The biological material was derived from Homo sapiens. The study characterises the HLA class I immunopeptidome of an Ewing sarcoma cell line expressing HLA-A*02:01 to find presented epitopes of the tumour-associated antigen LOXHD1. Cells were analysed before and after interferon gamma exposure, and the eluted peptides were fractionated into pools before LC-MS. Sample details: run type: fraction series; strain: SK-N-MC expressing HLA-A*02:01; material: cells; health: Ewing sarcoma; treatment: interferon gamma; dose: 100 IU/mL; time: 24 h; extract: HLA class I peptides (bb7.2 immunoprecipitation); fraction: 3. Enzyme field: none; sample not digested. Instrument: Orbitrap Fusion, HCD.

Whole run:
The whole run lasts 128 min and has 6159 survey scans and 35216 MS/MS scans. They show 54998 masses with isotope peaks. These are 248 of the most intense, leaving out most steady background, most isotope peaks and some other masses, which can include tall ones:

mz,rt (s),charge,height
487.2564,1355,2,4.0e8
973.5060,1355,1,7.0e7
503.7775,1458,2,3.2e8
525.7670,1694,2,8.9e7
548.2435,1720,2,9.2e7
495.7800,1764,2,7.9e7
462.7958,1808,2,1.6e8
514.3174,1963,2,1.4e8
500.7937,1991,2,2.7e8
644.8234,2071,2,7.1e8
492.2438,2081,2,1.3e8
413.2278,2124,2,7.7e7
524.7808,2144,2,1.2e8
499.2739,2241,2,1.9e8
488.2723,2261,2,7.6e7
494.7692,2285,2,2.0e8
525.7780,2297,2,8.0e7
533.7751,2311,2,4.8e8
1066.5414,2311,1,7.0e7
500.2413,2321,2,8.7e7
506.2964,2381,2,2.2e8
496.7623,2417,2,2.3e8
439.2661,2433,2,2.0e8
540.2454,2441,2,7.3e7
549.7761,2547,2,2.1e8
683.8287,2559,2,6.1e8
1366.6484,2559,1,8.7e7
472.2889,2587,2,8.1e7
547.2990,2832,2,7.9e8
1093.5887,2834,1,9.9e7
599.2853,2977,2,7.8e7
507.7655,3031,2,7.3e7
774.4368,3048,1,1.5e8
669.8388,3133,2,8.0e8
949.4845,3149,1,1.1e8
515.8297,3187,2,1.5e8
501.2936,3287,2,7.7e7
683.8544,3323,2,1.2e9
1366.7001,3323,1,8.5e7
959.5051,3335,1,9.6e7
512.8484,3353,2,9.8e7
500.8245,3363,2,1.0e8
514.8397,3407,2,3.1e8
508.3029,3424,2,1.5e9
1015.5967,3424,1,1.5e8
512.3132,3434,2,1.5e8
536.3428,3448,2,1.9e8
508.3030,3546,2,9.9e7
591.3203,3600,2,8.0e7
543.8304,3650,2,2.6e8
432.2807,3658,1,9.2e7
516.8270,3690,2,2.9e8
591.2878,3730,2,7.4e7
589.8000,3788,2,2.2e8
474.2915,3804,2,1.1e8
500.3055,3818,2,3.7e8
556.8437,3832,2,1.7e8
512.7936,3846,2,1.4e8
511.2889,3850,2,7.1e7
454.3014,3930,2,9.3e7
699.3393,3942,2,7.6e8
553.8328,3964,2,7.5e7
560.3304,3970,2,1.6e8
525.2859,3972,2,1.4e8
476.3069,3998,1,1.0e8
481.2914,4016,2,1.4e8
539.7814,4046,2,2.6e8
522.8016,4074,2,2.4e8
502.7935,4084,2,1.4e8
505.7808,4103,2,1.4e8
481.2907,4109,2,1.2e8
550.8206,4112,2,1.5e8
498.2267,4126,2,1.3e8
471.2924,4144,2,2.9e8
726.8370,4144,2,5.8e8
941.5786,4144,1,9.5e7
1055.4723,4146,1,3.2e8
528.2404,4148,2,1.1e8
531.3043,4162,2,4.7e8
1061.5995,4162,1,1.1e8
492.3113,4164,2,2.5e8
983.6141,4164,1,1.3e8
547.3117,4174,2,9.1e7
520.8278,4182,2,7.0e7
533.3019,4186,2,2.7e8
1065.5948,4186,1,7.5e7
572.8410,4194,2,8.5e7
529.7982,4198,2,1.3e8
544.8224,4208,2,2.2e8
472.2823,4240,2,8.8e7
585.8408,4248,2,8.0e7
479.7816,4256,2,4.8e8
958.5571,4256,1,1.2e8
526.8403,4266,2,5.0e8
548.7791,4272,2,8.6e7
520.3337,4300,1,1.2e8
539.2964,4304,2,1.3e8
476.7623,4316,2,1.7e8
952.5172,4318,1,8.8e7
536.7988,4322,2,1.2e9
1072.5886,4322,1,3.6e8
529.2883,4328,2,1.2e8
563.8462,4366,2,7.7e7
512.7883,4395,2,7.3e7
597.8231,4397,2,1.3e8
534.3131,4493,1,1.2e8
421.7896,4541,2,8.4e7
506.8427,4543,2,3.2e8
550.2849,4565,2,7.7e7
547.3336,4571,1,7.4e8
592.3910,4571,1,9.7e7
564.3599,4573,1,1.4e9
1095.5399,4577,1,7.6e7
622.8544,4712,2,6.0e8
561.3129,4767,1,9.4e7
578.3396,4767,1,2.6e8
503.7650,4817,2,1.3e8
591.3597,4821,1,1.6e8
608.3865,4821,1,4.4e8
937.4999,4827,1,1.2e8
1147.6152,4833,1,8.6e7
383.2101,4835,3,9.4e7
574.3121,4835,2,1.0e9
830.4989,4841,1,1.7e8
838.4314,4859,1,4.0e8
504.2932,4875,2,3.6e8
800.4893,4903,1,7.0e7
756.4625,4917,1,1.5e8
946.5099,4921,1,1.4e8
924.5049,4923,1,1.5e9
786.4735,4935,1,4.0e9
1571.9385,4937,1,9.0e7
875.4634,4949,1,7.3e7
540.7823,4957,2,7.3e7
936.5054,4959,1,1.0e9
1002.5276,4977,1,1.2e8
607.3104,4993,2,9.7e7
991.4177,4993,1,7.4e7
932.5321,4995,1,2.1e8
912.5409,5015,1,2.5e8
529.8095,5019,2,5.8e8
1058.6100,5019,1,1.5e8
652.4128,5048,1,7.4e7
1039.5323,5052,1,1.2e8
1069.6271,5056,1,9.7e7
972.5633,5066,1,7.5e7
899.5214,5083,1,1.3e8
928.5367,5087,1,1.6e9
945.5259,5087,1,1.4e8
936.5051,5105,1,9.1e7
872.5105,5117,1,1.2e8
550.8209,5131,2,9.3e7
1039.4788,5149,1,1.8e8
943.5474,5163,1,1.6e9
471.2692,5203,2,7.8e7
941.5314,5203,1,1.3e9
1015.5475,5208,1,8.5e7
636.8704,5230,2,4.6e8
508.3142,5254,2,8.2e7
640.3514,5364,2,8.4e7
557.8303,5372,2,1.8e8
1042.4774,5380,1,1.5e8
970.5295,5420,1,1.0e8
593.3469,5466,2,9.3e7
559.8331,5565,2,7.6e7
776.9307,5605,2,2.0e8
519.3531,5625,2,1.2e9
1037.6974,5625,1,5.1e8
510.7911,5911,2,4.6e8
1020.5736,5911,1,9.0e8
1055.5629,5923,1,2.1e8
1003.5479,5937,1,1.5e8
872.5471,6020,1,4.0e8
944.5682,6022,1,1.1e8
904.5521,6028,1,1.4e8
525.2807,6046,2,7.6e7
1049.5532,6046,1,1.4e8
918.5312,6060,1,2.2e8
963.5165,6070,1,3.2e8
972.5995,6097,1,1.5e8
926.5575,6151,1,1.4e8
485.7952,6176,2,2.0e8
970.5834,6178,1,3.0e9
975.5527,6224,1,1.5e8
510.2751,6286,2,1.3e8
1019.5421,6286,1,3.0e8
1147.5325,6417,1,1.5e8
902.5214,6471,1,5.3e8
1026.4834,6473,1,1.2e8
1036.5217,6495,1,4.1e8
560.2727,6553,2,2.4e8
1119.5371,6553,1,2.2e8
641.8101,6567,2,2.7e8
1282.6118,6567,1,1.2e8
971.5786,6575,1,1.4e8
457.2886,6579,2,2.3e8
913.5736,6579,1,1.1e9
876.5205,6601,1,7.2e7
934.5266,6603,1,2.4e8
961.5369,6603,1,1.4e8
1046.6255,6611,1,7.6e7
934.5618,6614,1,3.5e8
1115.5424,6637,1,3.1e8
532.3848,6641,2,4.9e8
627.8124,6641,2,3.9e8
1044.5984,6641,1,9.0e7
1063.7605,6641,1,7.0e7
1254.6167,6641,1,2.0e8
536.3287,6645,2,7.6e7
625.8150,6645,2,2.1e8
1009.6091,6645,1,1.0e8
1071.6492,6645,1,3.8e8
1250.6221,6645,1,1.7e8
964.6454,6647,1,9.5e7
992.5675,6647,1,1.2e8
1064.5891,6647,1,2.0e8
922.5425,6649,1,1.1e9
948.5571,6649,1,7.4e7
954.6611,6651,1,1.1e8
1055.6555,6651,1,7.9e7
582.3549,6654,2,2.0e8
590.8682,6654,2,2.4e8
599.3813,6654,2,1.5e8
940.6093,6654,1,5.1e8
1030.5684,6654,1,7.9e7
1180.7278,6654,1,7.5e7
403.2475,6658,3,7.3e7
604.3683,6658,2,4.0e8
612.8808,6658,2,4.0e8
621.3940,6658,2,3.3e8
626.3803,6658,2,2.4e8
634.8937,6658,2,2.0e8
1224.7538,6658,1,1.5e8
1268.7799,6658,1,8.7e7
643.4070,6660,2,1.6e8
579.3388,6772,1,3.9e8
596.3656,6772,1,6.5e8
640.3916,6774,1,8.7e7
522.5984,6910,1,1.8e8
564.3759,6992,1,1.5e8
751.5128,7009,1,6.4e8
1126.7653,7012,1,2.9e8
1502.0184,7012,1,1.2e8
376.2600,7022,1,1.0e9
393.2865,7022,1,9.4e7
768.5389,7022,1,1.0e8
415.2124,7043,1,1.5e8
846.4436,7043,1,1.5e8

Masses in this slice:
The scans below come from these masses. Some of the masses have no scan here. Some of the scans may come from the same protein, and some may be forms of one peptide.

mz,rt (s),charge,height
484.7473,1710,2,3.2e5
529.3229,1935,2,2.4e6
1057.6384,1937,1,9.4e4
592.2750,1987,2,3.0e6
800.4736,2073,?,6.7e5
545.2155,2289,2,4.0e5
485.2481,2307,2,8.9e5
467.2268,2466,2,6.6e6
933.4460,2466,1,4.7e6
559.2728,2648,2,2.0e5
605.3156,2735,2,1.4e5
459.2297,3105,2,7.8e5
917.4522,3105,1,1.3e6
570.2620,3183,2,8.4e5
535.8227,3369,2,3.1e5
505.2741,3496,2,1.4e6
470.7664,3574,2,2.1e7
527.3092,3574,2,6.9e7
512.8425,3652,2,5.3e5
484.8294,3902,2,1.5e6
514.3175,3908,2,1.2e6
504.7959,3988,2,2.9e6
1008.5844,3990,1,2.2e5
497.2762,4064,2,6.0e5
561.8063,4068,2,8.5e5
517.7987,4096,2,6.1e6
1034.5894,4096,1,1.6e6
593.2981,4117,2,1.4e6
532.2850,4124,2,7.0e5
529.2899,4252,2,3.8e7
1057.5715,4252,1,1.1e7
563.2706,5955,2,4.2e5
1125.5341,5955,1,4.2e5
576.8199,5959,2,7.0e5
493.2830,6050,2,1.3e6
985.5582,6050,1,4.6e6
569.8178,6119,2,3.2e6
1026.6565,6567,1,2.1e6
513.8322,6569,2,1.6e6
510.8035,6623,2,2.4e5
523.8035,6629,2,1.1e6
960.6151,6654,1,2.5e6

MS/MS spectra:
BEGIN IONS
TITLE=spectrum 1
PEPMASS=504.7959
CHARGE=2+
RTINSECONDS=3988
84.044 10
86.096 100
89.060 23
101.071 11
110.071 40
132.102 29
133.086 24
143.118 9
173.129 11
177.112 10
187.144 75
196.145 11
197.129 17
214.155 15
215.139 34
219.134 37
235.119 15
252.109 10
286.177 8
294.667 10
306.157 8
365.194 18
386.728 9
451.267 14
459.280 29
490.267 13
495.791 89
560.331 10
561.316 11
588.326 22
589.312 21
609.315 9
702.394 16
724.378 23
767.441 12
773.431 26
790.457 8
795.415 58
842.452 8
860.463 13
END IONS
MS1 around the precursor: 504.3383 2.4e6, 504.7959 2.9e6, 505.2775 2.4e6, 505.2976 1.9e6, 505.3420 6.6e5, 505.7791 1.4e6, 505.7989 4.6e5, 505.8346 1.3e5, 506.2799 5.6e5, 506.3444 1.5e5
Candidates, best first:
  QLLNHIASL, probability 90%
Explained peaks:
- 132.102: y1
- 219.134: y2
- 767.441: y7
- 790.457: b7
- 451.267: b4-H2O
- 588.326: b5-H2O
- 589.312: b5-NH3
- 294.667: b5-H2O++
- 702.394: b6-NH3
- 773.431: b7-NH3
- 386.728: b7-H2O++
- 860.463: b8-NH3
- 101.071: a1
- 214.155: a2
- 495.791: parent-H2O++
- 252.109: internal NH
- 365.194: internal LNH
- 84.044: imm. Q-NH3
- 86.096: imm. L/I
- 110.071: imm. H
Probable co-eluting peptide: TLAPHPFNI [z=2] - b2 215.139, b3 286.177, y4 490.267, y6 724.378, y7 795.415

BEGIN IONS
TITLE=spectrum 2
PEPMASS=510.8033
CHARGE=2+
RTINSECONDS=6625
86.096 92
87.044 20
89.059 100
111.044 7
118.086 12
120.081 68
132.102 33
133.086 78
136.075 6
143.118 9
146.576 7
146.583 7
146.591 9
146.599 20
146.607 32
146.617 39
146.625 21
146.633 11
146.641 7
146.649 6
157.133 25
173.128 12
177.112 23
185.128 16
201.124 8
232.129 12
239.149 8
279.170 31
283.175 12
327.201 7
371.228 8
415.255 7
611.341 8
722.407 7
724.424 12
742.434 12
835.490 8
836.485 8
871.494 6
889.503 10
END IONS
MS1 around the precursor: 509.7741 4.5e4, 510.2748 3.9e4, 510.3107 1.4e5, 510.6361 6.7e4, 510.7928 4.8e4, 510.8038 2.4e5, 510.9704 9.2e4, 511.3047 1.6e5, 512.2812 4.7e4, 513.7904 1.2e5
Candidates, best first:
  ALLTETIFL, probability 90%
Explained peaks:
- 132.102: y1
- 279.170: y2
- 185.128: b2
- 742.434: b7
- 889.503: b8
- 611.341: b6-H2O
- 724.424: b7-H2O
- 871.494: b8-H2O
- 157.133: a2
- 86.096: imm. L/I
- 120.081: imm. F

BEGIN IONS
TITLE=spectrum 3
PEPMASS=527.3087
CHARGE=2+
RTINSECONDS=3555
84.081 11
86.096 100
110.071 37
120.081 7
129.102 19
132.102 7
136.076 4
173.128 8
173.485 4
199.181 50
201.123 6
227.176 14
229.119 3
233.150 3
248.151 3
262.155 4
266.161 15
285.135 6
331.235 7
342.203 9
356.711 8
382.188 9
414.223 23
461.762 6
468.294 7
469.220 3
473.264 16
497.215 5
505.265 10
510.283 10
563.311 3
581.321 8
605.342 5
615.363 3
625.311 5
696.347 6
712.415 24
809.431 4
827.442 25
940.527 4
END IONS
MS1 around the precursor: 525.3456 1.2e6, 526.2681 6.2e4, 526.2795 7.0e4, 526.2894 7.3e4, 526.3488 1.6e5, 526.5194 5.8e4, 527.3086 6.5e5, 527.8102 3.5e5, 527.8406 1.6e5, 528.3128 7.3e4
Candidates, best first:
  LIDPFHKAI, probability 99%
Explained peaks:
- 132.102: y1
- 331.235: y3
- 468.294: y4
- 615.363: y5
- 712.415: y6
- 356.711: y6++
- 827.442: y7
- 414.223: y7++
- 940.527: y8
- 227.176: b2
- 342.203: b3
- 461.762: b8++
- 809.431: y7-H2O
- 199.181: a2
- 201.123: internal ID-CO
- 229.119: internal ID
- 266.161: internal HK
- 285.135: internal FH
- 382.188: internal PFH
- 497.215: internal DPFH
- 510.283: internal PFHK
- 581.321: internal PFHKA
- 84.081: imm. K-NH3
- 86.096: imm. L/I
- 110.071: imm. H
- 120.081: imm. F

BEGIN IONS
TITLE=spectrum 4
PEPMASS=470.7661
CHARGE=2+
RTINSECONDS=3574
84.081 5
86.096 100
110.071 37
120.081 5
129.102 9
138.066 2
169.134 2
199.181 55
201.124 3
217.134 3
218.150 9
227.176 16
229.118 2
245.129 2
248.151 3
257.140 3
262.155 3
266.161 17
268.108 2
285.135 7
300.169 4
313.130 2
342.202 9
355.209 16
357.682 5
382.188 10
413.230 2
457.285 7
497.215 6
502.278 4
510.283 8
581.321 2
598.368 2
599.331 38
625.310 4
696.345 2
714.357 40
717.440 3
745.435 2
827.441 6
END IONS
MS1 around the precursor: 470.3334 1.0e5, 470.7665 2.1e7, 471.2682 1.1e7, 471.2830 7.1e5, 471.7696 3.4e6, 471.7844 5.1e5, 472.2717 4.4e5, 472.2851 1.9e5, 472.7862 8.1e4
Compared with scan 3, this peptide measures about 113.09 Da lighter. Shared peaks include that scan's b2 and b3. Moved by the same mass, divided by the ion's charge: scan 3's y3 to 218.150 (y2 here), y4 to 355.209 (y3 here), y5 to 502.278 (y4 here), y6 to 599.331 (y5 here), y6++ to 300.169 (y5++ here).
Candidates, best first:
  LIDPFHKA, probability 99%
Explained peaks:
- 218.150: y2
- 355.209: y3
- 502.278: y4
- 599.331: y5
- 300.169: y5++
- 714.357: y6
- 357.682: y6++
- 827.441: y7
- 227.176: b2
- 342.202: b3
- 201.124: y2-NH3
- 696.345: y6-H2O
- 199.181: a2
- 217.134: internal PF-CO
- 229.118: internal ID
- 245.129: internal PF
- 257.140: internal FH-CO
- 266.161: internal HK
- 285.135: internal FH
- 382.188: internal PFH
- 413.230: internal FHK
- 497.215: internal DPFH
- 510.283: internal PFHK
- 84.081: imm. K-NH3
- 86.096: imm. L/I
- 110.071: imm. H
- 120.081: imm. F

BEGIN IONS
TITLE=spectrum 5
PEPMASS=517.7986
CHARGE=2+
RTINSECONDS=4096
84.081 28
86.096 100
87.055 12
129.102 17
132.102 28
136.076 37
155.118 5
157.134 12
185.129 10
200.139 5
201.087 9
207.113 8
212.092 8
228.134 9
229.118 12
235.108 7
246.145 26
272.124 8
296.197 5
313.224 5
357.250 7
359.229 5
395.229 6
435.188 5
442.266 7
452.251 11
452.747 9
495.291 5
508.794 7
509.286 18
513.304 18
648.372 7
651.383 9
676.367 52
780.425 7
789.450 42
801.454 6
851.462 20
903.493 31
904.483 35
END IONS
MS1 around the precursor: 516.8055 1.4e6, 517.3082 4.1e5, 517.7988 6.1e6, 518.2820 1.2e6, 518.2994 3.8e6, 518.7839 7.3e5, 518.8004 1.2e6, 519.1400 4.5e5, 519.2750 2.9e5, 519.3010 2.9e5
Candidates, best first:
  KLAEAYLNL, probability 99%
Explained peaks:
- 132.102: y1
- 246.145: y2
- 359.229: y3
- 313.224: b3
- 442.266: b4
- 513.304: b5
- 676.367: b6
- 789.450: b7
- 395.229: b7++
- 903.493: b8
- 452.251: b8++
- 228.134: y2-H2O
- 229.118: y2-NH3
- 296.197: b3-NH3
- 495.291: b5-H2O
- 648.372: a6
- 508.794: parent-H2O++
- 509.286: parent-NH3++
- 157.134: internal LA-CO
- 185.129: internal LA
- 201.087: internal AE
- 207.113: internal AY-CO
- 235.108: internal AY
- 272.124: internal AEA
- 435.188: internal AEAY
- 84.081: imm. K-NH3
- 86.096: imm. L/I
- 87.055: imm. N
- 136.076: imm. Y

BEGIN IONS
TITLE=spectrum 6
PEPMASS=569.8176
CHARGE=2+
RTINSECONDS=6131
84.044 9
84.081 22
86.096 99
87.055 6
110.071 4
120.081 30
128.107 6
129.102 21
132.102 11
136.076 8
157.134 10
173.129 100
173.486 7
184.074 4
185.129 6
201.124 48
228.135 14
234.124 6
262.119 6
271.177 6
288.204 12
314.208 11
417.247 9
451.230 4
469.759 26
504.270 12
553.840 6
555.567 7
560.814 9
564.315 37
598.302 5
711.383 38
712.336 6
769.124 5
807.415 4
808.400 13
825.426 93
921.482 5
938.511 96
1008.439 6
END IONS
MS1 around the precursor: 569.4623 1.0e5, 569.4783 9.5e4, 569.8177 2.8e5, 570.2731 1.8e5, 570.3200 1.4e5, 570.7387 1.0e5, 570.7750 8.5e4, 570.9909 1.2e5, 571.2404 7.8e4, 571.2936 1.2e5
Candidates, best first:
  SIINFFERL, probability 99%
Explained peaks:
- 132.102: y1
- 288.204: y2
- 417.247: y3
- 564.315: y4
- 711.383: y5
- 825.426: y6
- 938.511: y7
- 469.759: y7++
- 201.124: b2
- 314.208: b3
- 504.270: b8++
- 271.177: y2-NH3
- 807.415: y6-H2O
- 808.400: y6-NH3
- 921.482: y7-NH3
- 173.129: a2
- 560.814: parent-H2O++
- 228.135: internal IN
- 234.124: internal NF-CO
- 262.119: internal NF
- 84.044: imm. E-H2O
- 86.096: imm. L/I
- 87.055: imm. N
- 120.081: imm. F

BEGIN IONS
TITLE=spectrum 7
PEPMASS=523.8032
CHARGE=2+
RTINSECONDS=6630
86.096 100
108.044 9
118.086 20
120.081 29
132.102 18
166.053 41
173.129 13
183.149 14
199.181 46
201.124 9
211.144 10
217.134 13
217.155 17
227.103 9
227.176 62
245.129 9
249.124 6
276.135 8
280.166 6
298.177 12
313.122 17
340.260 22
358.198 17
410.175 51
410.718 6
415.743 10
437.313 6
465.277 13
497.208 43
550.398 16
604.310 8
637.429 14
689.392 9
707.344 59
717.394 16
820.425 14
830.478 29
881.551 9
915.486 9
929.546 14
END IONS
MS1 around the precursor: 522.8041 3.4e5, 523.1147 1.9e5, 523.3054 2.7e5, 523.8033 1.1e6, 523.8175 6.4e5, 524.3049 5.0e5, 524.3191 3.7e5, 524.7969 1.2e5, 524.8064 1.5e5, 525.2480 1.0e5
Candidates, best first:
  LLLPISPFM(ox), probability 99%
Explained peaks:
- 166.053: y1
- 313.122: y2
- 410.175: y3
- 497.208: y4
- 707.344: y6
- 820.425: y7
- 227.176: b2
- 340.260: b3
- 437.313: b4
- 550.398: b5
- 637.429: b6
- 881.551: b8
- 249.124: y2-CH4SO
- 199.181: a2
- 183.149: internal LP-CO
- 211.144: internal LP
- 217.134: internal PF-CO
- 245.129: internal PF
- 280.166: internal PIS-H2O
- 298.177: internal PIS
- 86.096: imm. L/I
- 120.081: imm. F
Probable co-eluting peptide: SLFQQILVV [z=2] - y1 118.086, b2 201.124, y2 217.155, b5 604.310, b6 717.394, b7 830.478, b8 929.546

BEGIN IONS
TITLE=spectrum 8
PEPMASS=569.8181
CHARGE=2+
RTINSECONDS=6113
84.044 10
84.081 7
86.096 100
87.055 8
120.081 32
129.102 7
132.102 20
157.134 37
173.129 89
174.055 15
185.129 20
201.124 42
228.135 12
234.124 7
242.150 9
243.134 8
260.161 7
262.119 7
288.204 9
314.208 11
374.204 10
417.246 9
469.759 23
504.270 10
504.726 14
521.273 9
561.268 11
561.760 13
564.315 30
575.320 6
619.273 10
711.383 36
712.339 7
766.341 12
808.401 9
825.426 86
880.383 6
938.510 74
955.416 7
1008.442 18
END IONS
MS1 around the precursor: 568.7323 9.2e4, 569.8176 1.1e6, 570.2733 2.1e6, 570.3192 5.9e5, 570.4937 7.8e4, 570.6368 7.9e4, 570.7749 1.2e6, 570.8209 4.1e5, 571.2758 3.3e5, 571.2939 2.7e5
Same precursor as scan 6 and at about the same time. Shared peaks include scan 6's y1, y2, y3, y4, y5, y6, y7 and y7++.
Candidates, best first:
  SIINFFERL, probability 99%
Explained peaks:
- 132.102: y1
- 288.204: y2
- 417.246: y3
- 564.315: y4
- 711.383: y5
- 825.426: y6
- 938.510: y7
- 469.759: y7++
- 201.124: b2
- 314.208: b3
- 575.320: b5
- 504.270: b8++
- 808.401: y6-NH3
- 173.129: a2
- 228.135: internal IN
- 234.124: internal NF-CO
- 262.119: internal NF
- 84.044: imm. E-H2O
- 86.096: imm. L/I
- 87.055: imm. N
- 120.081: imm. F

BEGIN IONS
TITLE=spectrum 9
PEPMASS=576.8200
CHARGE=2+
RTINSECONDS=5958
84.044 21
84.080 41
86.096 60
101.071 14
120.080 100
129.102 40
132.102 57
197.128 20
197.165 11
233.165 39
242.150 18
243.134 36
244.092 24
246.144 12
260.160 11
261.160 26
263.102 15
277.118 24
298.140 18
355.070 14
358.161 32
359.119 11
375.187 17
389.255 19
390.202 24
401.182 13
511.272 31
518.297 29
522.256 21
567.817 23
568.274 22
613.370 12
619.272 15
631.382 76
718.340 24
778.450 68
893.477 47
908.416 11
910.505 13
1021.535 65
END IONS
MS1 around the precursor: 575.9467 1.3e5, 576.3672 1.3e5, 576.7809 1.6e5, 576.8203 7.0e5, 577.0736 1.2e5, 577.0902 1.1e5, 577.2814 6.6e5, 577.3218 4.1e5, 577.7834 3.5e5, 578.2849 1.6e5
Candidates, best first:
  KLFELFDQL, probability 99%
Explained peaks:
- 132.102: y1
- 260.160: y2
- 375.187: y3
- 522.256: y4
- 389.255: b3
- 518.297: b4
- 631.382: b5
- 778.450: b6
- 893.477: b7
- 1021.535: b8
- 511.272: b8++
- 242.150: y2-H2O
- 243.134: y2-NH3
- 358.161: y3-NH3
- 613.370: b5-H2O
- 567.817: parent-H2O++
- 233.165: internal LF-CO
- 244.092: internal DQ
- 261.160: internal LF
- 263.102: internal FD
- 277.118: internal FE
- 390.202: internal LFE
- 84.044: imm. E-H2O
- 84.080: imm. K-NH3
- 86.096: imm. L/I
- 101.071: imm. Q
- 120.080: imm. F

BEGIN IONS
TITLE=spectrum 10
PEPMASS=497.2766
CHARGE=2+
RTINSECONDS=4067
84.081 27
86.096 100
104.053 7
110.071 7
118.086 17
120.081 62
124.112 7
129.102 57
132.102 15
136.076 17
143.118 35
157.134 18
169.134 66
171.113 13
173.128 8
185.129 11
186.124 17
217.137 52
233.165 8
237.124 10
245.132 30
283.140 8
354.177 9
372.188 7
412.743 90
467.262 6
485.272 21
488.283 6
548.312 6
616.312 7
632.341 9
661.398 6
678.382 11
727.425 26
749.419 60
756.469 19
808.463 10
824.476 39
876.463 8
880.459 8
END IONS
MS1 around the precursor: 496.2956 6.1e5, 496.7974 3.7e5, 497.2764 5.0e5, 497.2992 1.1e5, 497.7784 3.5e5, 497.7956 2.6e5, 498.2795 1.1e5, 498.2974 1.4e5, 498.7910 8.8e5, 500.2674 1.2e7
Candidates, best first:
  LMADGKIFV, probability 99%
Explained peaks:
- 118.086: y1
- 678.382: y6
- 749.419: y7
- 880.459: y8
- 245.132: b2
- 616.312: b6
- 876.463: b8
- 217.137: a2
- 372.188: internal ADGK
- 84.081: imm. K-NH3
- 86.096: imm. L/I
- 104.053: imm. M
- 120.081: imm. F

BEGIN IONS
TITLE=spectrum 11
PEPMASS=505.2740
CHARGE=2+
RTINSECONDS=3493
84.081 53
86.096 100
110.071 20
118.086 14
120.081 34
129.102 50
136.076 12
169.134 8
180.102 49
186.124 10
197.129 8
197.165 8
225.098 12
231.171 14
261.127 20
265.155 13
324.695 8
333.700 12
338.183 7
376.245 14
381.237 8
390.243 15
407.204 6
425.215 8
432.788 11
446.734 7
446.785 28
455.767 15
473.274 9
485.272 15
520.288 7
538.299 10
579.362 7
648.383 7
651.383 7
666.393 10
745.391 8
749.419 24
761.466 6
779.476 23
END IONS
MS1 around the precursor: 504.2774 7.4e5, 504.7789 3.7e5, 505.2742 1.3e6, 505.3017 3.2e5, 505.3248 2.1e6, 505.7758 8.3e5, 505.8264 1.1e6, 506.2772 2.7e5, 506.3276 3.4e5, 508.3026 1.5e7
Against scan 10, this peptide measures about 15.99 Da heavier. Shared peaks include scan 10's y1 and y7. Shifted by that mass: scan 10's b2 to 261.127.
Candidates, best first:
  LM(ox)ADGKIFV, probability 90%
Explained peaks:
- 118.086: y1
- 265.155: y2
- 749.419: y7
- 261.127: b2
- 745.391: b7
- 446.734: b8++
- 197.129: b2-CH4SO
- 473.274: parent-CH4SO++
- 84.081: imm. K-NH3
- 86.096: imm. L/I
- 120.081: imm. F

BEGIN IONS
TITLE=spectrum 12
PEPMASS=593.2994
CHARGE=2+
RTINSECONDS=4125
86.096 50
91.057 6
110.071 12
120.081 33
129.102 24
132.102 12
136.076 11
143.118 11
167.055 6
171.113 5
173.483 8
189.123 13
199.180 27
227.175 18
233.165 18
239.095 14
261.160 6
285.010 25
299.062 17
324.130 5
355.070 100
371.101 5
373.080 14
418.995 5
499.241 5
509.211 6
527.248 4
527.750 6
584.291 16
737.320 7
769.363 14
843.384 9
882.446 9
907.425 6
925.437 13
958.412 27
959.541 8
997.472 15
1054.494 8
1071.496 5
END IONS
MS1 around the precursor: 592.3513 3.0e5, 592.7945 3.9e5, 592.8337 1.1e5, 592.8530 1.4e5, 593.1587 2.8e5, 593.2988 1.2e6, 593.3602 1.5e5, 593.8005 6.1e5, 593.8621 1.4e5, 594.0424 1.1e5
Candidates, best first:
  FLGEHGQLDGL, probability 99%
Explained peaks:
- 132.102: y1
- 189.123: y2
- 925.437: y9
- 261.160: b2
- 769.363: b7
- 882.446: b8
- 997.472: b9
- 499.241: b9++
- 1054.494: b10
- 527.750: b10++
- 171.113: y2-H2O
- 907.425: y9-H2O
- 233.165: a2
- 324.130: internal GEH
- 86.096: imm. L/I
- 110.071: imm. H
- 120.081: imm. F

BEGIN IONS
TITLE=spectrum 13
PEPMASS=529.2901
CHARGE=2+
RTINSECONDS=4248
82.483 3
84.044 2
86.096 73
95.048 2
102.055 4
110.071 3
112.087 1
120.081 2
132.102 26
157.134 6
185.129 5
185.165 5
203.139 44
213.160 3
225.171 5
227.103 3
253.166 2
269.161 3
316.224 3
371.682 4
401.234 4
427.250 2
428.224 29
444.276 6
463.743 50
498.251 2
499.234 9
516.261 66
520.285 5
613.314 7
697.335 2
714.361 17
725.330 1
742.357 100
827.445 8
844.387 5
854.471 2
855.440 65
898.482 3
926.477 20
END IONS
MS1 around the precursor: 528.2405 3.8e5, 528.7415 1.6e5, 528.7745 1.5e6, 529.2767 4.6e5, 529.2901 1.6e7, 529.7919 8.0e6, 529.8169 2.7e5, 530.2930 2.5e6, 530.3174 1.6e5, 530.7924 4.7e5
Candidates, best first:
  RIMDPEIAL, probability 99%
Explained peaks:
- 132.102: y1
- 203.139: y2
- 316.224: y3
- 401.234: b3
- 516.261: b4
- 613.314: b5
- 742.357: b6
- 371.682: b6++
- 855.440: b7
- 428.224: b7++
- 926.477: b8
- 463.743: b8++
- 185.129: y2-H2O
- 253.166: b2-NH3
- 498.251: b4-H2O
- 499.234: b4-NH3
- 725.330: b6-NH3
- 714.361: a6
- 827.445: a7
- 898.482: a8
- 520.285: parent-H2O++
- 227.103: internal PE
- 84.044: imm. E-H2O
- 86.096: imm. L/I
- 102.055: imm. E
- 112.087: imm. R-NH3

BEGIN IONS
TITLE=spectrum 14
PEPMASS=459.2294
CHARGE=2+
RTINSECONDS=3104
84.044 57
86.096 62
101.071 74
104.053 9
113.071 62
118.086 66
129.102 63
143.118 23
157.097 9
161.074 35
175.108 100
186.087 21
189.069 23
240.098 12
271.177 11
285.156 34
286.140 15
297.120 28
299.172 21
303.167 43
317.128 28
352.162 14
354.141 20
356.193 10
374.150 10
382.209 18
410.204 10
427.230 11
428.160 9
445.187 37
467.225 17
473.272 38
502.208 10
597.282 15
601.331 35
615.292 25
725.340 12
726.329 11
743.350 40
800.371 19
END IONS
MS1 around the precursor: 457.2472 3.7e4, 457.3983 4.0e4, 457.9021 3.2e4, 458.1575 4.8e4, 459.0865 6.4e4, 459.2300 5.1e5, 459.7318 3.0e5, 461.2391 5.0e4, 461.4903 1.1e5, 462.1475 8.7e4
Candidates, best first:
  GMQGAGIQGV, probability 99%
Explained peaks:
- 118.086: y1
- 175.108: y2
- 303.167: y3
- 473.272: y5
- 601.331: y7
- 189.069: b2
- 317.128: b3
- 374.150: b4
- 445.187: b5
- 502.208: b6
- 615.292: b7
- 743.350: b8
- 800.371: b9
- 157.097: y2-H2O
- 285.156: y3-H2O
- 286.140: y3-NH3
- 428.160: b5-NH3
- 597.282: b7-H2O
- 725.340: b8-H2O
- 726.329: b8-NH3
- 161.074: a2
- 186.087: internal QG
- 299.172: internal GIQ
- 356.193: internal GIQG
- 84.044: imm. Q-NH3
- 86.096: imm. L/I
- 101.071: imm. Q
- 104.053: imm. M

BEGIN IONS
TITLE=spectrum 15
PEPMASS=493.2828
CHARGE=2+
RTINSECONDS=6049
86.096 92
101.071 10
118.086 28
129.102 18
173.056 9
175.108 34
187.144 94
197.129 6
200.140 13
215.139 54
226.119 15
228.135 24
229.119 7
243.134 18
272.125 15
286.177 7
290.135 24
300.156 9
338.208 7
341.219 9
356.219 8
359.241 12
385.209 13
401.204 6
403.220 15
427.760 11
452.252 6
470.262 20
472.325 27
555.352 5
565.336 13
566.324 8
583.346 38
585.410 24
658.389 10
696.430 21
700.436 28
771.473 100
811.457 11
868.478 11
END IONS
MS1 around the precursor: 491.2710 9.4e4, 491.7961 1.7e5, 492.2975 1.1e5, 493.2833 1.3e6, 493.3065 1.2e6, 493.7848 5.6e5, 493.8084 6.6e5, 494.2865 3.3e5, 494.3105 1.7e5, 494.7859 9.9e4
Candidates, best first:
  ELINIIDGV, probability 99%
Explained peaks:
- 118.086: y1
- 175.108: y2
- 290.135: y3
- 403.220: y4
- 243.134: b2
- 356.219: b3
- 470.262: b4
- 583.346: b5
- 696.430: b6
- 811.457: b7
- 868.478: b8
- 272.125: y3-H2O
- 385.209: y4-H2O
- 338.208: b3-H2O
- 452.252: b4-H2O
- 565.336: b5-H2O
- 566.324: b5-NH3
- 215.139: a2
- 555.352: a5
- 173.056: internal DG
- 200.140: internal IN-CO
- 228.135: internal IN
- 229.119: internal ID
- 341.219: internal LIN
- 86.096: imm. L/I

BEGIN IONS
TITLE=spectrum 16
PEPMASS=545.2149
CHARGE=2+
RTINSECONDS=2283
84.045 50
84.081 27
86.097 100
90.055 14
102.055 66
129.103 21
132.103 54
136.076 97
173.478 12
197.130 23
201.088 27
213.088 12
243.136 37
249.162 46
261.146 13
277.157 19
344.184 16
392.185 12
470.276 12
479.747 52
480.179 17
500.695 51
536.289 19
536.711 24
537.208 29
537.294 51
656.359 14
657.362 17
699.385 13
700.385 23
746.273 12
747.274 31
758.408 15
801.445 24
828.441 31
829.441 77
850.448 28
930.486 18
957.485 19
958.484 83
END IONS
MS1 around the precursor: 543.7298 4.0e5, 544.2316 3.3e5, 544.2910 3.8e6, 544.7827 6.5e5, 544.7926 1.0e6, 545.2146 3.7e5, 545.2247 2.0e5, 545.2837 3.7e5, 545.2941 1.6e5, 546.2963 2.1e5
Candidates, best first: unidentified

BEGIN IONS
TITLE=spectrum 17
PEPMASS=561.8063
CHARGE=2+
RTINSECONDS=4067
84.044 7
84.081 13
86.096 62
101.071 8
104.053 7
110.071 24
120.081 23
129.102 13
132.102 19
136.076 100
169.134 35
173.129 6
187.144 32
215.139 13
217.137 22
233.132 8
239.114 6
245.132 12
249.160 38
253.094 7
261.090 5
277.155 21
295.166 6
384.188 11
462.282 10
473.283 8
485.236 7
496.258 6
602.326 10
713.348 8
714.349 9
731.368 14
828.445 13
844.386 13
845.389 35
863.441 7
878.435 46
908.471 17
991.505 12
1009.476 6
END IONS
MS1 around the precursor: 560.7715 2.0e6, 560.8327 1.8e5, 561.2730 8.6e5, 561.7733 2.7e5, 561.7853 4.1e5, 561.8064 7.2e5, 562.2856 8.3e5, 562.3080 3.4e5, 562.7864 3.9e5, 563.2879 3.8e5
Candidates, best first:
  TLQKLDEYL, probability 90%
Explained peaks:
- 132.102: y1
- 295.166: y2
- 908.471: y7
- 215.139: b2
- 828.445: b7
- 991.505: b8
- 496.258: b8++
- 187.144: a2
- 84.044: imm. E-H2O
- 84.081: imm. K-NH3
- 86.096: imm. L/I
- 101.071: imm. Q
- 136.076: imm. Y
Probable co-eluting peptide: YLMEVTHDL [z=2] - b2 277.155, y3 384.188, y4 485.236, y6 713.348, y7 844.386

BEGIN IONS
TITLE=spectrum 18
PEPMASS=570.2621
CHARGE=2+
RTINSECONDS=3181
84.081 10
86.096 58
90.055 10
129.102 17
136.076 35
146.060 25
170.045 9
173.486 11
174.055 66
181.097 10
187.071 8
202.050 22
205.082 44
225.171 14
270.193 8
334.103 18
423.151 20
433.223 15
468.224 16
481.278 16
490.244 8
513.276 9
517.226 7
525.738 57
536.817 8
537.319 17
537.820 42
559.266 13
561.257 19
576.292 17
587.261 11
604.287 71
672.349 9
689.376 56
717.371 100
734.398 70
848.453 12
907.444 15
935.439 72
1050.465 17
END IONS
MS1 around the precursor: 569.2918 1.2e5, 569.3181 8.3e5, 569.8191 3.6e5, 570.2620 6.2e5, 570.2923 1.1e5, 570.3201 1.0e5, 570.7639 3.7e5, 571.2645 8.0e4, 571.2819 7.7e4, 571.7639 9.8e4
Candidates, best first: none found

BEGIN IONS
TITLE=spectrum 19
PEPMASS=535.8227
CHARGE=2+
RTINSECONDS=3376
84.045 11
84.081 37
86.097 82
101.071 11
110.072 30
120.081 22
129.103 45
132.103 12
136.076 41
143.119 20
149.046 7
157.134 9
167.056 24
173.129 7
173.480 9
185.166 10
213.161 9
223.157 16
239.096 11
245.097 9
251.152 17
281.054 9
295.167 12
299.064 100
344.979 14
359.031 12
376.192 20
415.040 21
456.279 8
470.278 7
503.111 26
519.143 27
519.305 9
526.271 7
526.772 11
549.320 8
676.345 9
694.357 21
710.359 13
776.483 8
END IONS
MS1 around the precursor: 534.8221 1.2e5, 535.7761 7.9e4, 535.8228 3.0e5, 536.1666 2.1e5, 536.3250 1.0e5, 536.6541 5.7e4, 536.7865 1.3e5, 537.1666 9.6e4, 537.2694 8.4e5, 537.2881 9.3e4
Candidates, best first:
  GLQHIKVYL, probability 90%
Explained peaks:
- 132.103: y1
- 295.167: y2
- 549.320: b5
- 776.483: b7
- 470.278: b8++
- 143.119: a2
- 84.045: imm. Q-NH3
- 84.081: imm. K-NH3
- 86.097: imm. L/I
- 101.071: imm. Q
- 110.072: imm. H
- 136.076: imm. Y

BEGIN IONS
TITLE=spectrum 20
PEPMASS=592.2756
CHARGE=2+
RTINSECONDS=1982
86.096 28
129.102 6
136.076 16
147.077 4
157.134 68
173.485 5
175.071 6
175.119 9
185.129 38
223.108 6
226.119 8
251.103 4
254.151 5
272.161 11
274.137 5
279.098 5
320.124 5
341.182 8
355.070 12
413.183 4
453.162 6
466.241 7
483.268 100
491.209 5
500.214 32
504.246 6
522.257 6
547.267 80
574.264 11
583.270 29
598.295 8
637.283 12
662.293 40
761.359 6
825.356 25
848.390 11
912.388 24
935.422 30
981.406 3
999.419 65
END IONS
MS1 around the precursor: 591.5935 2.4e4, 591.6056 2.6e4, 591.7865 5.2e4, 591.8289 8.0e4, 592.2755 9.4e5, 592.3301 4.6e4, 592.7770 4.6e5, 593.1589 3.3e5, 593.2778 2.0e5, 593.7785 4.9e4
Candidates, best first:
  ALSSYDPQM(ox)R, probability 99%
Explained peaks:
- 175.119: y1
- 547.267: y4
- 662.293: y5
- 825.356: y6
- 413.183: y6++
- 912.388: y7
- 999.419: y8
- 500.214: y8++
- 185.129: b2
- 272.161: b3
- 522.257: b5
- 637.283: b6
- 483.268: y4-CH4SO
- 598.295: y5-CH4SO
- 761.359: y6-CH4SO
- 848.390: y7-CH4SO
- 935.422: y8-CH4SO
- 981.406: y8-H2O
- 491.209: y8-H2O++
- 254.151: b3-H2O
- 341.182: b4-H2O
- 504.246: b5-H2O
- 157.134: a2
- 583.270: parent-H2O++
- 147.077: internal SS-CO
- 175.071: internal SS
- 223.108: internal SY-CO
- 226.119: internal PQ
- 251.103: internal SY
- 279.098: internal YD
- 453.162: internal SSYD
- 86.096: imm. L/I
- 136.076: imm. Y

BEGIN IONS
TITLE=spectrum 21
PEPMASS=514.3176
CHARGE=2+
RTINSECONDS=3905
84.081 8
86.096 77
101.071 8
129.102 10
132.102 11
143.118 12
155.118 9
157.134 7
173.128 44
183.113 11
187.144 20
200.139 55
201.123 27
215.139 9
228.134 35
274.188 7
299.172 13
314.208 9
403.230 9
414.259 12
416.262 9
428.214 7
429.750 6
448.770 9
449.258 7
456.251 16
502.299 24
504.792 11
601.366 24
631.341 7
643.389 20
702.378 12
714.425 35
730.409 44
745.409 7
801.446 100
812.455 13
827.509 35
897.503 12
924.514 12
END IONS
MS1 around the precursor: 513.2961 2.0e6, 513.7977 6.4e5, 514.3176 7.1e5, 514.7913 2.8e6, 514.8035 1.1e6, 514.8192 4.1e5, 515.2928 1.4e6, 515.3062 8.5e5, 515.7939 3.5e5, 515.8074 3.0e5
Candidates, best first:
  SILAQVQRI, probability 99%
Explained peaks:
- 132.102: y1
- 416.262: y3
- 643.389: y5
- 714.425: y6
- 827.509: y7
- 414.259: y7++
- 201.123: b2
- 314.208: b3
- 448.770: b8++
- 183.113: b2-H2O
- 173.128: a2
- 86.096: imm. L/I
- 101.071: imm. Q
Probable co-eluting peptide: NLAEVVERV [z=2] - b2 228.134, y2 274.188, b3 299.172, y3 403.230, b4 428.214, y4 502.299, y5 601.366, y6 730.409, y7 801.446

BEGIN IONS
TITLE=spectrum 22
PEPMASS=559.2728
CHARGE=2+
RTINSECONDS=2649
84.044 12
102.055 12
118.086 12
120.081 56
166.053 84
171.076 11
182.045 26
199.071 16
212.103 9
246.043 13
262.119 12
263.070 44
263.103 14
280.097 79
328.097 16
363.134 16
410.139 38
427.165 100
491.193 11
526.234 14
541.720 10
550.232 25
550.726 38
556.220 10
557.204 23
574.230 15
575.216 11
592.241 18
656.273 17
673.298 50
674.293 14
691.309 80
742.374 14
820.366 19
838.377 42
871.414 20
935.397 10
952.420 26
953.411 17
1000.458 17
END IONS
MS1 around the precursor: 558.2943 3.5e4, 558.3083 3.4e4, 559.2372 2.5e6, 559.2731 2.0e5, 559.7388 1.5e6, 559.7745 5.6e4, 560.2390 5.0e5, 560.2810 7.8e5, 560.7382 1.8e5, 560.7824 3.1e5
Candidates, best first:
  RIIDEDEEV, probability 90%
Explained peaks:
- 118.086: y1
- 742.374: b6
- 871.414: b7
- 1000.458: b8
- 84.044: imm. E-H2O
- 102.055: imm. E

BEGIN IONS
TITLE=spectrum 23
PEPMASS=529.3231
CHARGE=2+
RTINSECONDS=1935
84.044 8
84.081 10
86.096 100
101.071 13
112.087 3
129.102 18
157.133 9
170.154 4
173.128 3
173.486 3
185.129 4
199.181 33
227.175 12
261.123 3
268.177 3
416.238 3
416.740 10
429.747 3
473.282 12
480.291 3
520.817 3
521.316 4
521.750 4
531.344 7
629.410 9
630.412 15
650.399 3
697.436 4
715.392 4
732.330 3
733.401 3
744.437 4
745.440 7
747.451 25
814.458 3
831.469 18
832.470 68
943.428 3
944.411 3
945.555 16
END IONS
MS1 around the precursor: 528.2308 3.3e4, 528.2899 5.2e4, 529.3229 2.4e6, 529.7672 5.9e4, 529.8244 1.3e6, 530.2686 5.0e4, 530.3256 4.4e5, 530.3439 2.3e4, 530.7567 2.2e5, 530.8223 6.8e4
Candidates, best first:
  ILSDVQRKV, probability 90%
Explained peaks:
- 629.410: y5
- 744.437: y6
- 831.469: y7
- 416.238: y7++
- 227.175: b2
- 199.181: a2
- 84.044: imm. Q-NH3
- 84.081: imm. K-NH3
- 86.096: imm. L/I
- 101.071: imm. Q
- 112.087: imm. R-NH3

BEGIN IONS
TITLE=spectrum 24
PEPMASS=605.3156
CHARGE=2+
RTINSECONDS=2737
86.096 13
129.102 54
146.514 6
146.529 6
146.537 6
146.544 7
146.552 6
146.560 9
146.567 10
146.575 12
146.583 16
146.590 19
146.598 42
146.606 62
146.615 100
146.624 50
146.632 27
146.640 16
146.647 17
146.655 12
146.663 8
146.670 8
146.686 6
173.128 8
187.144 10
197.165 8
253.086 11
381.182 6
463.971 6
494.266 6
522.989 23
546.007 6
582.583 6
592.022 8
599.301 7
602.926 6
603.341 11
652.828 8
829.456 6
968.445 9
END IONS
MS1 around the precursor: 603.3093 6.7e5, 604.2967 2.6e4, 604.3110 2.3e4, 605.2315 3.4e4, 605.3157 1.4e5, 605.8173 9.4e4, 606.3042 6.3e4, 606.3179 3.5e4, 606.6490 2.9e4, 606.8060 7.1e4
Candidates, best first:
  KLMDEVIKSM(ox), probability 90%
Explained peaks:
- 253.086: y2
- 381.182: y3
- 494.266: y4
- 968.445: y8
- 829.456: b7
- 86.096: imm. L/I

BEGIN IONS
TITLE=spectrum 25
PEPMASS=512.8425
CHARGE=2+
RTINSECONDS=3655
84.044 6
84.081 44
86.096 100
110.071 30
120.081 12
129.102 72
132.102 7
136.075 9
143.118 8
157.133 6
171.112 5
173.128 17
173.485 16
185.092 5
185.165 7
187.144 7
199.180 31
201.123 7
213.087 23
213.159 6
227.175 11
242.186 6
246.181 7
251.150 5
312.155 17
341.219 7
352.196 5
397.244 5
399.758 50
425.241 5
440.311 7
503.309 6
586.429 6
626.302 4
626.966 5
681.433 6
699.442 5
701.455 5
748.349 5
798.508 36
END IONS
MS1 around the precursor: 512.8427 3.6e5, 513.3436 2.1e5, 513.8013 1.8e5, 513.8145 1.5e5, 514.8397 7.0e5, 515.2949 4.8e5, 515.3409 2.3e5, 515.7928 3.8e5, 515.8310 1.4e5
Candidates, best first:
  LLPDVLKKV, probability 99%
Explained peaks:
- 246.181: y2
- 586.429: y5
- 701.455: y6
- 798.508: y7
- 399.758: y7++
- 227.175: b2
- 199.180: a2
- 312.155: internal PDV
- 425.241: internal LPDV
- 681.433: internal PDVLKK
- 84.081: imm. K-NH3
- 86.096: imm. L/I

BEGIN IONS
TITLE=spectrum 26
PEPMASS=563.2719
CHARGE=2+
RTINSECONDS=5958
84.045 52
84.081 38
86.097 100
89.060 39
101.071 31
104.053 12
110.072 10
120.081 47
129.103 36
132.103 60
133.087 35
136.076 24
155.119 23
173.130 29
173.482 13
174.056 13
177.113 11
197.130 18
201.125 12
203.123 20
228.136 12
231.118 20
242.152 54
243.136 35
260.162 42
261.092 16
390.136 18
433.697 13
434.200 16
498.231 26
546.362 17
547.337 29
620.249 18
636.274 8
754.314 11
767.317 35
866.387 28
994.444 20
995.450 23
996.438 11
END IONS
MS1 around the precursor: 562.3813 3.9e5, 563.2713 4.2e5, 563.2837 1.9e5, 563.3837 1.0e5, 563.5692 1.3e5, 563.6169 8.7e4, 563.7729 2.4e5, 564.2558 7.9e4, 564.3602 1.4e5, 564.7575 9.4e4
Candidates, best first:
  VMMEEFVQL, probability 99%
Explained peaks:
- 132.103: y1
- 260.162: y2
- 231.118: b2
- 620.249: b5
- 767.317: b6
- 866.387: b7
- 994.444: b8
- 242.152: y2-H2O
- 243.136: y2-NH3
- 203.123: a2
- 228.136: internal VQ
- 261.092: internal ME
- 390.136: internal MEE
- 84.045: imm. E-H2O
- 86.097: imm. L/I
- 101.071: imm. Q
- 104.053: imm. M
- 120.081: imm. F
- 995.450: b8 M+1

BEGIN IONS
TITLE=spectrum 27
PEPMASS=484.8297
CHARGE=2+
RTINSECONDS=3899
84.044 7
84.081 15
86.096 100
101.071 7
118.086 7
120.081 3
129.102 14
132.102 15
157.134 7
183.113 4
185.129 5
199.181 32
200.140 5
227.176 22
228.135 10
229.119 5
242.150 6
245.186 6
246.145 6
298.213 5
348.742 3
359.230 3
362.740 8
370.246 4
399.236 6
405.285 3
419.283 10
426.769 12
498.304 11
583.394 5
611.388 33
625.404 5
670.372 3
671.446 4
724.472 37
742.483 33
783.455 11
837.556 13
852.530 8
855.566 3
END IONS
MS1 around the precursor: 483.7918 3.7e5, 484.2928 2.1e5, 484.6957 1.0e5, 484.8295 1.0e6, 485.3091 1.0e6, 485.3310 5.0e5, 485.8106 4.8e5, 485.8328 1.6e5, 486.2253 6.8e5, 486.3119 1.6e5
Candidates, best first:
  LLAAKQVLL, probability 90%
  IIDRLIIL, probability 5%
Explained peaks, assuming the first:
- 132.102: y1
- 245.186: y2
- 671.446: y6
- 742.483: y7
- 855.566: y8
- 227.176: b2
- 298.213: b3
- 625.404: b6
- 724.472: b7
- 362.740: b7++
- 837.556: b8
- 419.283: b8++
- 199.181: a2
- 157.134: internal LA-CO
- 185.129: internal LA
- 200.140: internal AK
- 228.135: internal QV
- 399.236: internal AAKQ
- 84.044: imm. Q-NH3
- 84.081: imm. K-NH3
- 86.096: imm. L/I
- 101.071: imm. Q

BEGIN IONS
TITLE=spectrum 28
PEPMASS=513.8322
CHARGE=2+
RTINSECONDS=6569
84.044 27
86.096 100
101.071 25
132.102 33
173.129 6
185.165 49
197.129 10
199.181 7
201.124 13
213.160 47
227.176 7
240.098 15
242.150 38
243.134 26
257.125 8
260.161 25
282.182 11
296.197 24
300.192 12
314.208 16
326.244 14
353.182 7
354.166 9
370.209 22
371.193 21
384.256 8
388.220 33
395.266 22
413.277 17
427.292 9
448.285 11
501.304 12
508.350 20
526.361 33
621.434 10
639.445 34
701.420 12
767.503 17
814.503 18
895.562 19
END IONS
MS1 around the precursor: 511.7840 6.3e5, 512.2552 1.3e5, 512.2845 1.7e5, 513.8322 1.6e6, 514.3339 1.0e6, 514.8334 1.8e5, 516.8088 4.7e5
Candidates, best first:
  VLLSLIQQL, probability 99%
Explained peaks:
- 132.102: y1
- 260.161: y2
- 388.220: y3
- 501.304: y4
- 701.420: y6
- 814.503: y7
- 213.160: b2
- 326.244: b3
- 413.277: b4
- 526.361: b5
- 639.445: b6
- 767.503: b7
- 895.562: b8
- 242.150: y2-H2O
- 243.134: y2-NH3
- 370.209: y3-H2O
- 371.193: y3-NH3
- 395.266: b4-H2O
- 508.350: b5-H2O
- 621.434: b6-H2O
- 185.165: a2
- 173.129: internal LS-CO
- 199.181: internal LL-CO
- 201.124: internal LS
- 227.176: internal LL
- 257.125: internal QQ
- 296.197: internal LLS-H2O
- 314.208: internal LLS
- 427.292: internal LLSL
- 84.044: imm. Q-NH3
- 86.096: imm. L/I
- 101.071: imm. Q

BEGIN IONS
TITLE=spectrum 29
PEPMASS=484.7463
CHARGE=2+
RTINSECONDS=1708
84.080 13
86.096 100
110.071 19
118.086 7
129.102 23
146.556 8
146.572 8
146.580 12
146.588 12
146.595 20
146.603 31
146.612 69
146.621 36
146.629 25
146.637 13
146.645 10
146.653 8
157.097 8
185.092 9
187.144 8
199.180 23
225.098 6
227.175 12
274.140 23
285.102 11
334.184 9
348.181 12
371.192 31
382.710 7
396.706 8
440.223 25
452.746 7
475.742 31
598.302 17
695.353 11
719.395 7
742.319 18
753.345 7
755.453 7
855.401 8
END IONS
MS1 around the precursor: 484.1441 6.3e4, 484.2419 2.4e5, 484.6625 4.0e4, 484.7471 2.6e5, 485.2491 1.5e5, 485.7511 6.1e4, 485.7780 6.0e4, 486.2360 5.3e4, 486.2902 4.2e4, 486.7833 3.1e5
Candidates, best first:
  ILM(ox)HSPPSA, probability 99%
Explained peaks:
- 274.140: y3
- 371.192: y4
- 742.319: y7
- 855.401: y8
- 227.175: b2
- 598.302: b5
- 695.353: b6
- 348.181: b6++
- 396.706: b7++
- 440.223: b8++
- 199.180: a2
- 452.746: parent-CH4SO++
- 475.742: parent-H2O++
- 157.097: internal SP-CO
- 185.092: internal SP
- 225.098: internal HS
- 285.102: internal M(ox)H
- 86.096: imm. L/I
- 110.071: imm. H

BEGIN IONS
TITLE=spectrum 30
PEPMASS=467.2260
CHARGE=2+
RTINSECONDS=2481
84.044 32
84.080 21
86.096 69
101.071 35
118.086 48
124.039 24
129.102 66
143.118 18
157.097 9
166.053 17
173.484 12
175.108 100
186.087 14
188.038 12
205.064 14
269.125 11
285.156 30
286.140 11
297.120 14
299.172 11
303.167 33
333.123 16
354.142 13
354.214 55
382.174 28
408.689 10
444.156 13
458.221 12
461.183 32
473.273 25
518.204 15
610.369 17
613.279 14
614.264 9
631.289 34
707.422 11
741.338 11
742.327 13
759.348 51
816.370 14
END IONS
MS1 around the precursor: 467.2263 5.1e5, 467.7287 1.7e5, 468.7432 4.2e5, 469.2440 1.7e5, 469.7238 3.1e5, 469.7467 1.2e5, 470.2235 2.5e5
Against scan 14, this peptide measures about 15.99 Da heavier. Recurring here: that scan's y1, y2, y3 and y5. Shifted by that mass: scan 14's b2 to 205.064, b3 to 333.123, b5 to 461.183, b6 to 518.204, b7 to 631.289.
Candidates, best first:
  GM(ox)QGAGIQGV, probability 99%
Explained peaks:
- 118.086: y1
- 175.108: y2
- 303.167: y3
- 473.273: y5
- 205.064: b2
- 333.123: b3
- 461.183: b5
- 518.204: b6
- 631.289: b7
- 759.348: b8
- 816.370: b9
- 157.097: y2-H2O
- 285.156: y3-H2O
- 286.140: y3-NH3
- 269.125: b3-CH4SO
- 444.156: b5-NH3
- 613.279: b7-H2O
- 614.264: b7-NH3
- 741.338: b8-H2O
- 742.327: b8-NH3
- 458.221: parent-H2O++
- 186.087: internal QG
- 299.172: internal GIQ
- 84.044: imm. Q-NH3
- 86.096: imm. L/I
- 101.071: imm. Q

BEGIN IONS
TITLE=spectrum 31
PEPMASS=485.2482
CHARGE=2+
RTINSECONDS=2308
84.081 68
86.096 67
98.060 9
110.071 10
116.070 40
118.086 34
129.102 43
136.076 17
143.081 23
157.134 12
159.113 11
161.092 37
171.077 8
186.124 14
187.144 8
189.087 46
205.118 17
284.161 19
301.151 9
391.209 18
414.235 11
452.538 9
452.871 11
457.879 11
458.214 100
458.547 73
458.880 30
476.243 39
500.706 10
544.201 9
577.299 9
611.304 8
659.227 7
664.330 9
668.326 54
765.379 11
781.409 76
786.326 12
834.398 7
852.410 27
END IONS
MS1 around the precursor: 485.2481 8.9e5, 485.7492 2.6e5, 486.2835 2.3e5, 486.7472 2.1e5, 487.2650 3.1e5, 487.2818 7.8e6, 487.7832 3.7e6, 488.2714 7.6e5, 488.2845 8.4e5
Candidates, best first:
  STLGKDYSV, probability 99%
Explained peaks:
- 118.086: y1
- 205.118: y2
- 611.304: y5
- 668.326: y6
- 781.409: y7
- 391.209: y7++
- 189.087: b2
- 765.379: b7
- 852.410: b8
- 171.077: b2-H2O
- 284.161: b3-H2O
- 834.398: b8-H2O
- 161.092: a2
- 476.243: parent-H2O++
- 186.124: internal GK
- 301.151: internal GKD
- 414.235: internal LGKD
- 84.081: imm. K-NH3
- 86.096: imm. L/I
- 136.076: imm. Y

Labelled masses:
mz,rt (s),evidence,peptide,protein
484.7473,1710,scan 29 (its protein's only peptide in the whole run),ILM(ox)HSPPSA,TMEM116 (rests on one peptide)
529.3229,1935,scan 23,ILSDVQRKV,EDC4
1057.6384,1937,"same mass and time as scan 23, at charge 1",ILSDVQRKV,EDC4
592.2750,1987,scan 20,ALSSYDPQM(ox)R,URB1
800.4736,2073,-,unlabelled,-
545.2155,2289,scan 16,unlabelled,-
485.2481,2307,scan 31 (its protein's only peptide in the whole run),STLGKDYSV,GTF2H4 (rests on one peptide)
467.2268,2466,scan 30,GM(ox)QGAGIQGV,CSTF2T
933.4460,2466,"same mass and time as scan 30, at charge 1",GM(ox)QGAGIQGV,CSTF2T
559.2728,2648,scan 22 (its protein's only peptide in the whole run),RIIDEDEEV,CCDC117 (rests on one peptide)
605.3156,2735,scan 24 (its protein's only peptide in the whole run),KLMDEVIKSM(ox),EXOSC8 (rests on one peptide)
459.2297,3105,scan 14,GMQGAGIQGV,CSTF2T
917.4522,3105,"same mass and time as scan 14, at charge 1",GMQGAGIQGV,CSTF2T
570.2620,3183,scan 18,unlabelled,-
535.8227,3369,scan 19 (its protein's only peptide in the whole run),GLQHIKVYL,PGS1 (rests on one peptide)
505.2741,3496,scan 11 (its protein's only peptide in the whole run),LM(ox)ADGKIFV,ZFP91 (rests on one peptide)
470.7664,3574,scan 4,LIDPFHKA,RPL15
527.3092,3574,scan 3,LIDPFHKAI,RPL15
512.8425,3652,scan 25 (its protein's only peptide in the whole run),LLPDVLKKV,ATP11A (rests on one peptide)
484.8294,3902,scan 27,LLAAKQVLL,URB1
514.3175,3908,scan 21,SILAQVQRI,EDC4
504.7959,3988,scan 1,QLLNHIASL,URB1
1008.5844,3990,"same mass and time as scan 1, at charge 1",QLLNHIASL,URB1
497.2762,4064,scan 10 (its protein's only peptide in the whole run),LMADGKIFV,ZFP91 (rests on one peptide)
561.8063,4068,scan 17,TLQKLDEYL,CLIC4
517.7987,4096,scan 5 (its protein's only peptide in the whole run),KLAEAYLNL,C8orf76 (or a close relative) (rests on one peptide)
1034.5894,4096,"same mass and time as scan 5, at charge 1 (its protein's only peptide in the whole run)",KLAEAYLNL,C8orf76 (or a close relative) (rests on one peptide)
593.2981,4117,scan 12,FLGEHGQLDGL,UBXN7
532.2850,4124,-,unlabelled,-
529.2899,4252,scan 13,RIMDPEIAL,CSTF2T
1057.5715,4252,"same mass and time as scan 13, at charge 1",RIMDPEIAL,CSTF2T
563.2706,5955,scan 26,VMMEEFVQL,URB1
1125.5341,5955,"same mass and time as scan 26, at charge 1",VMMEEFVQL,URB1
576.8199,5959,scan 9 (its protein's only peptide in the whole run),KLFELFDQL,ABCG1 (rests on one peptide)
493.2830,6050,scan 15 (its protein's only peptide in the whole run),ELINIIDGV,MCFD2 (rests on one peptide)
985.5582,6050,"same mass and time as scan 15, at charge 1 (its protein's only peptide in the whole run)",ELINIIDGV,MCFD2 (rests on one peptide)
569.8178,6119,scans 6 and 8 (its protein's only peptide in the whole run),SIINFFERL,PHTF1 (rests on one peptide)
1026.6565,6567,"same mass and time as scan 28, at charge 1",VLLSLIQQL,EDC4
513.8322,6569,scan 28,VLLSLIQQL,EDC4
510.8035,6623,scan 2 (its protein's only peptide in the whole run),ALLTETIFL,LRRK2 (rests on one peptide)
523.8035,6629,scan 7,LLLPISPFM(ox),MT-ND2
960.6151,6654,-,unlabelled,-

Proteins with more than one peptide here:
- Scans 1, 20, 26 and 27: 4 peptides of Nucleolar pre-ribosomal-associated protein 1 (URB1, O60287). These scans cover residues 269-277, 488-496, 925-933 and 1674-1683 of its 2271 residues.
- Scans 3 and 4: 2 peptides of Large ribosomal subunit protein eL15 (RPL15, P61313). These scans cover residues 134-142 of its 204 residues.
- Scans 13, 14 and 30: 2 peptides of Cleavage stimulation factor subunit 2 tau variant (CSTF2T, Q9H0L4). These scans cover residues 180-188 and 527-536 of its 616 residues.
- Scans 21, 23 and 28: 3 peptides of Enhancer of mRNA-decapping protein 4 (EDC4, Q6P2E9). These scans cover residues 422-430, 1214-1222 and 1317-1325 of its 1401 residues.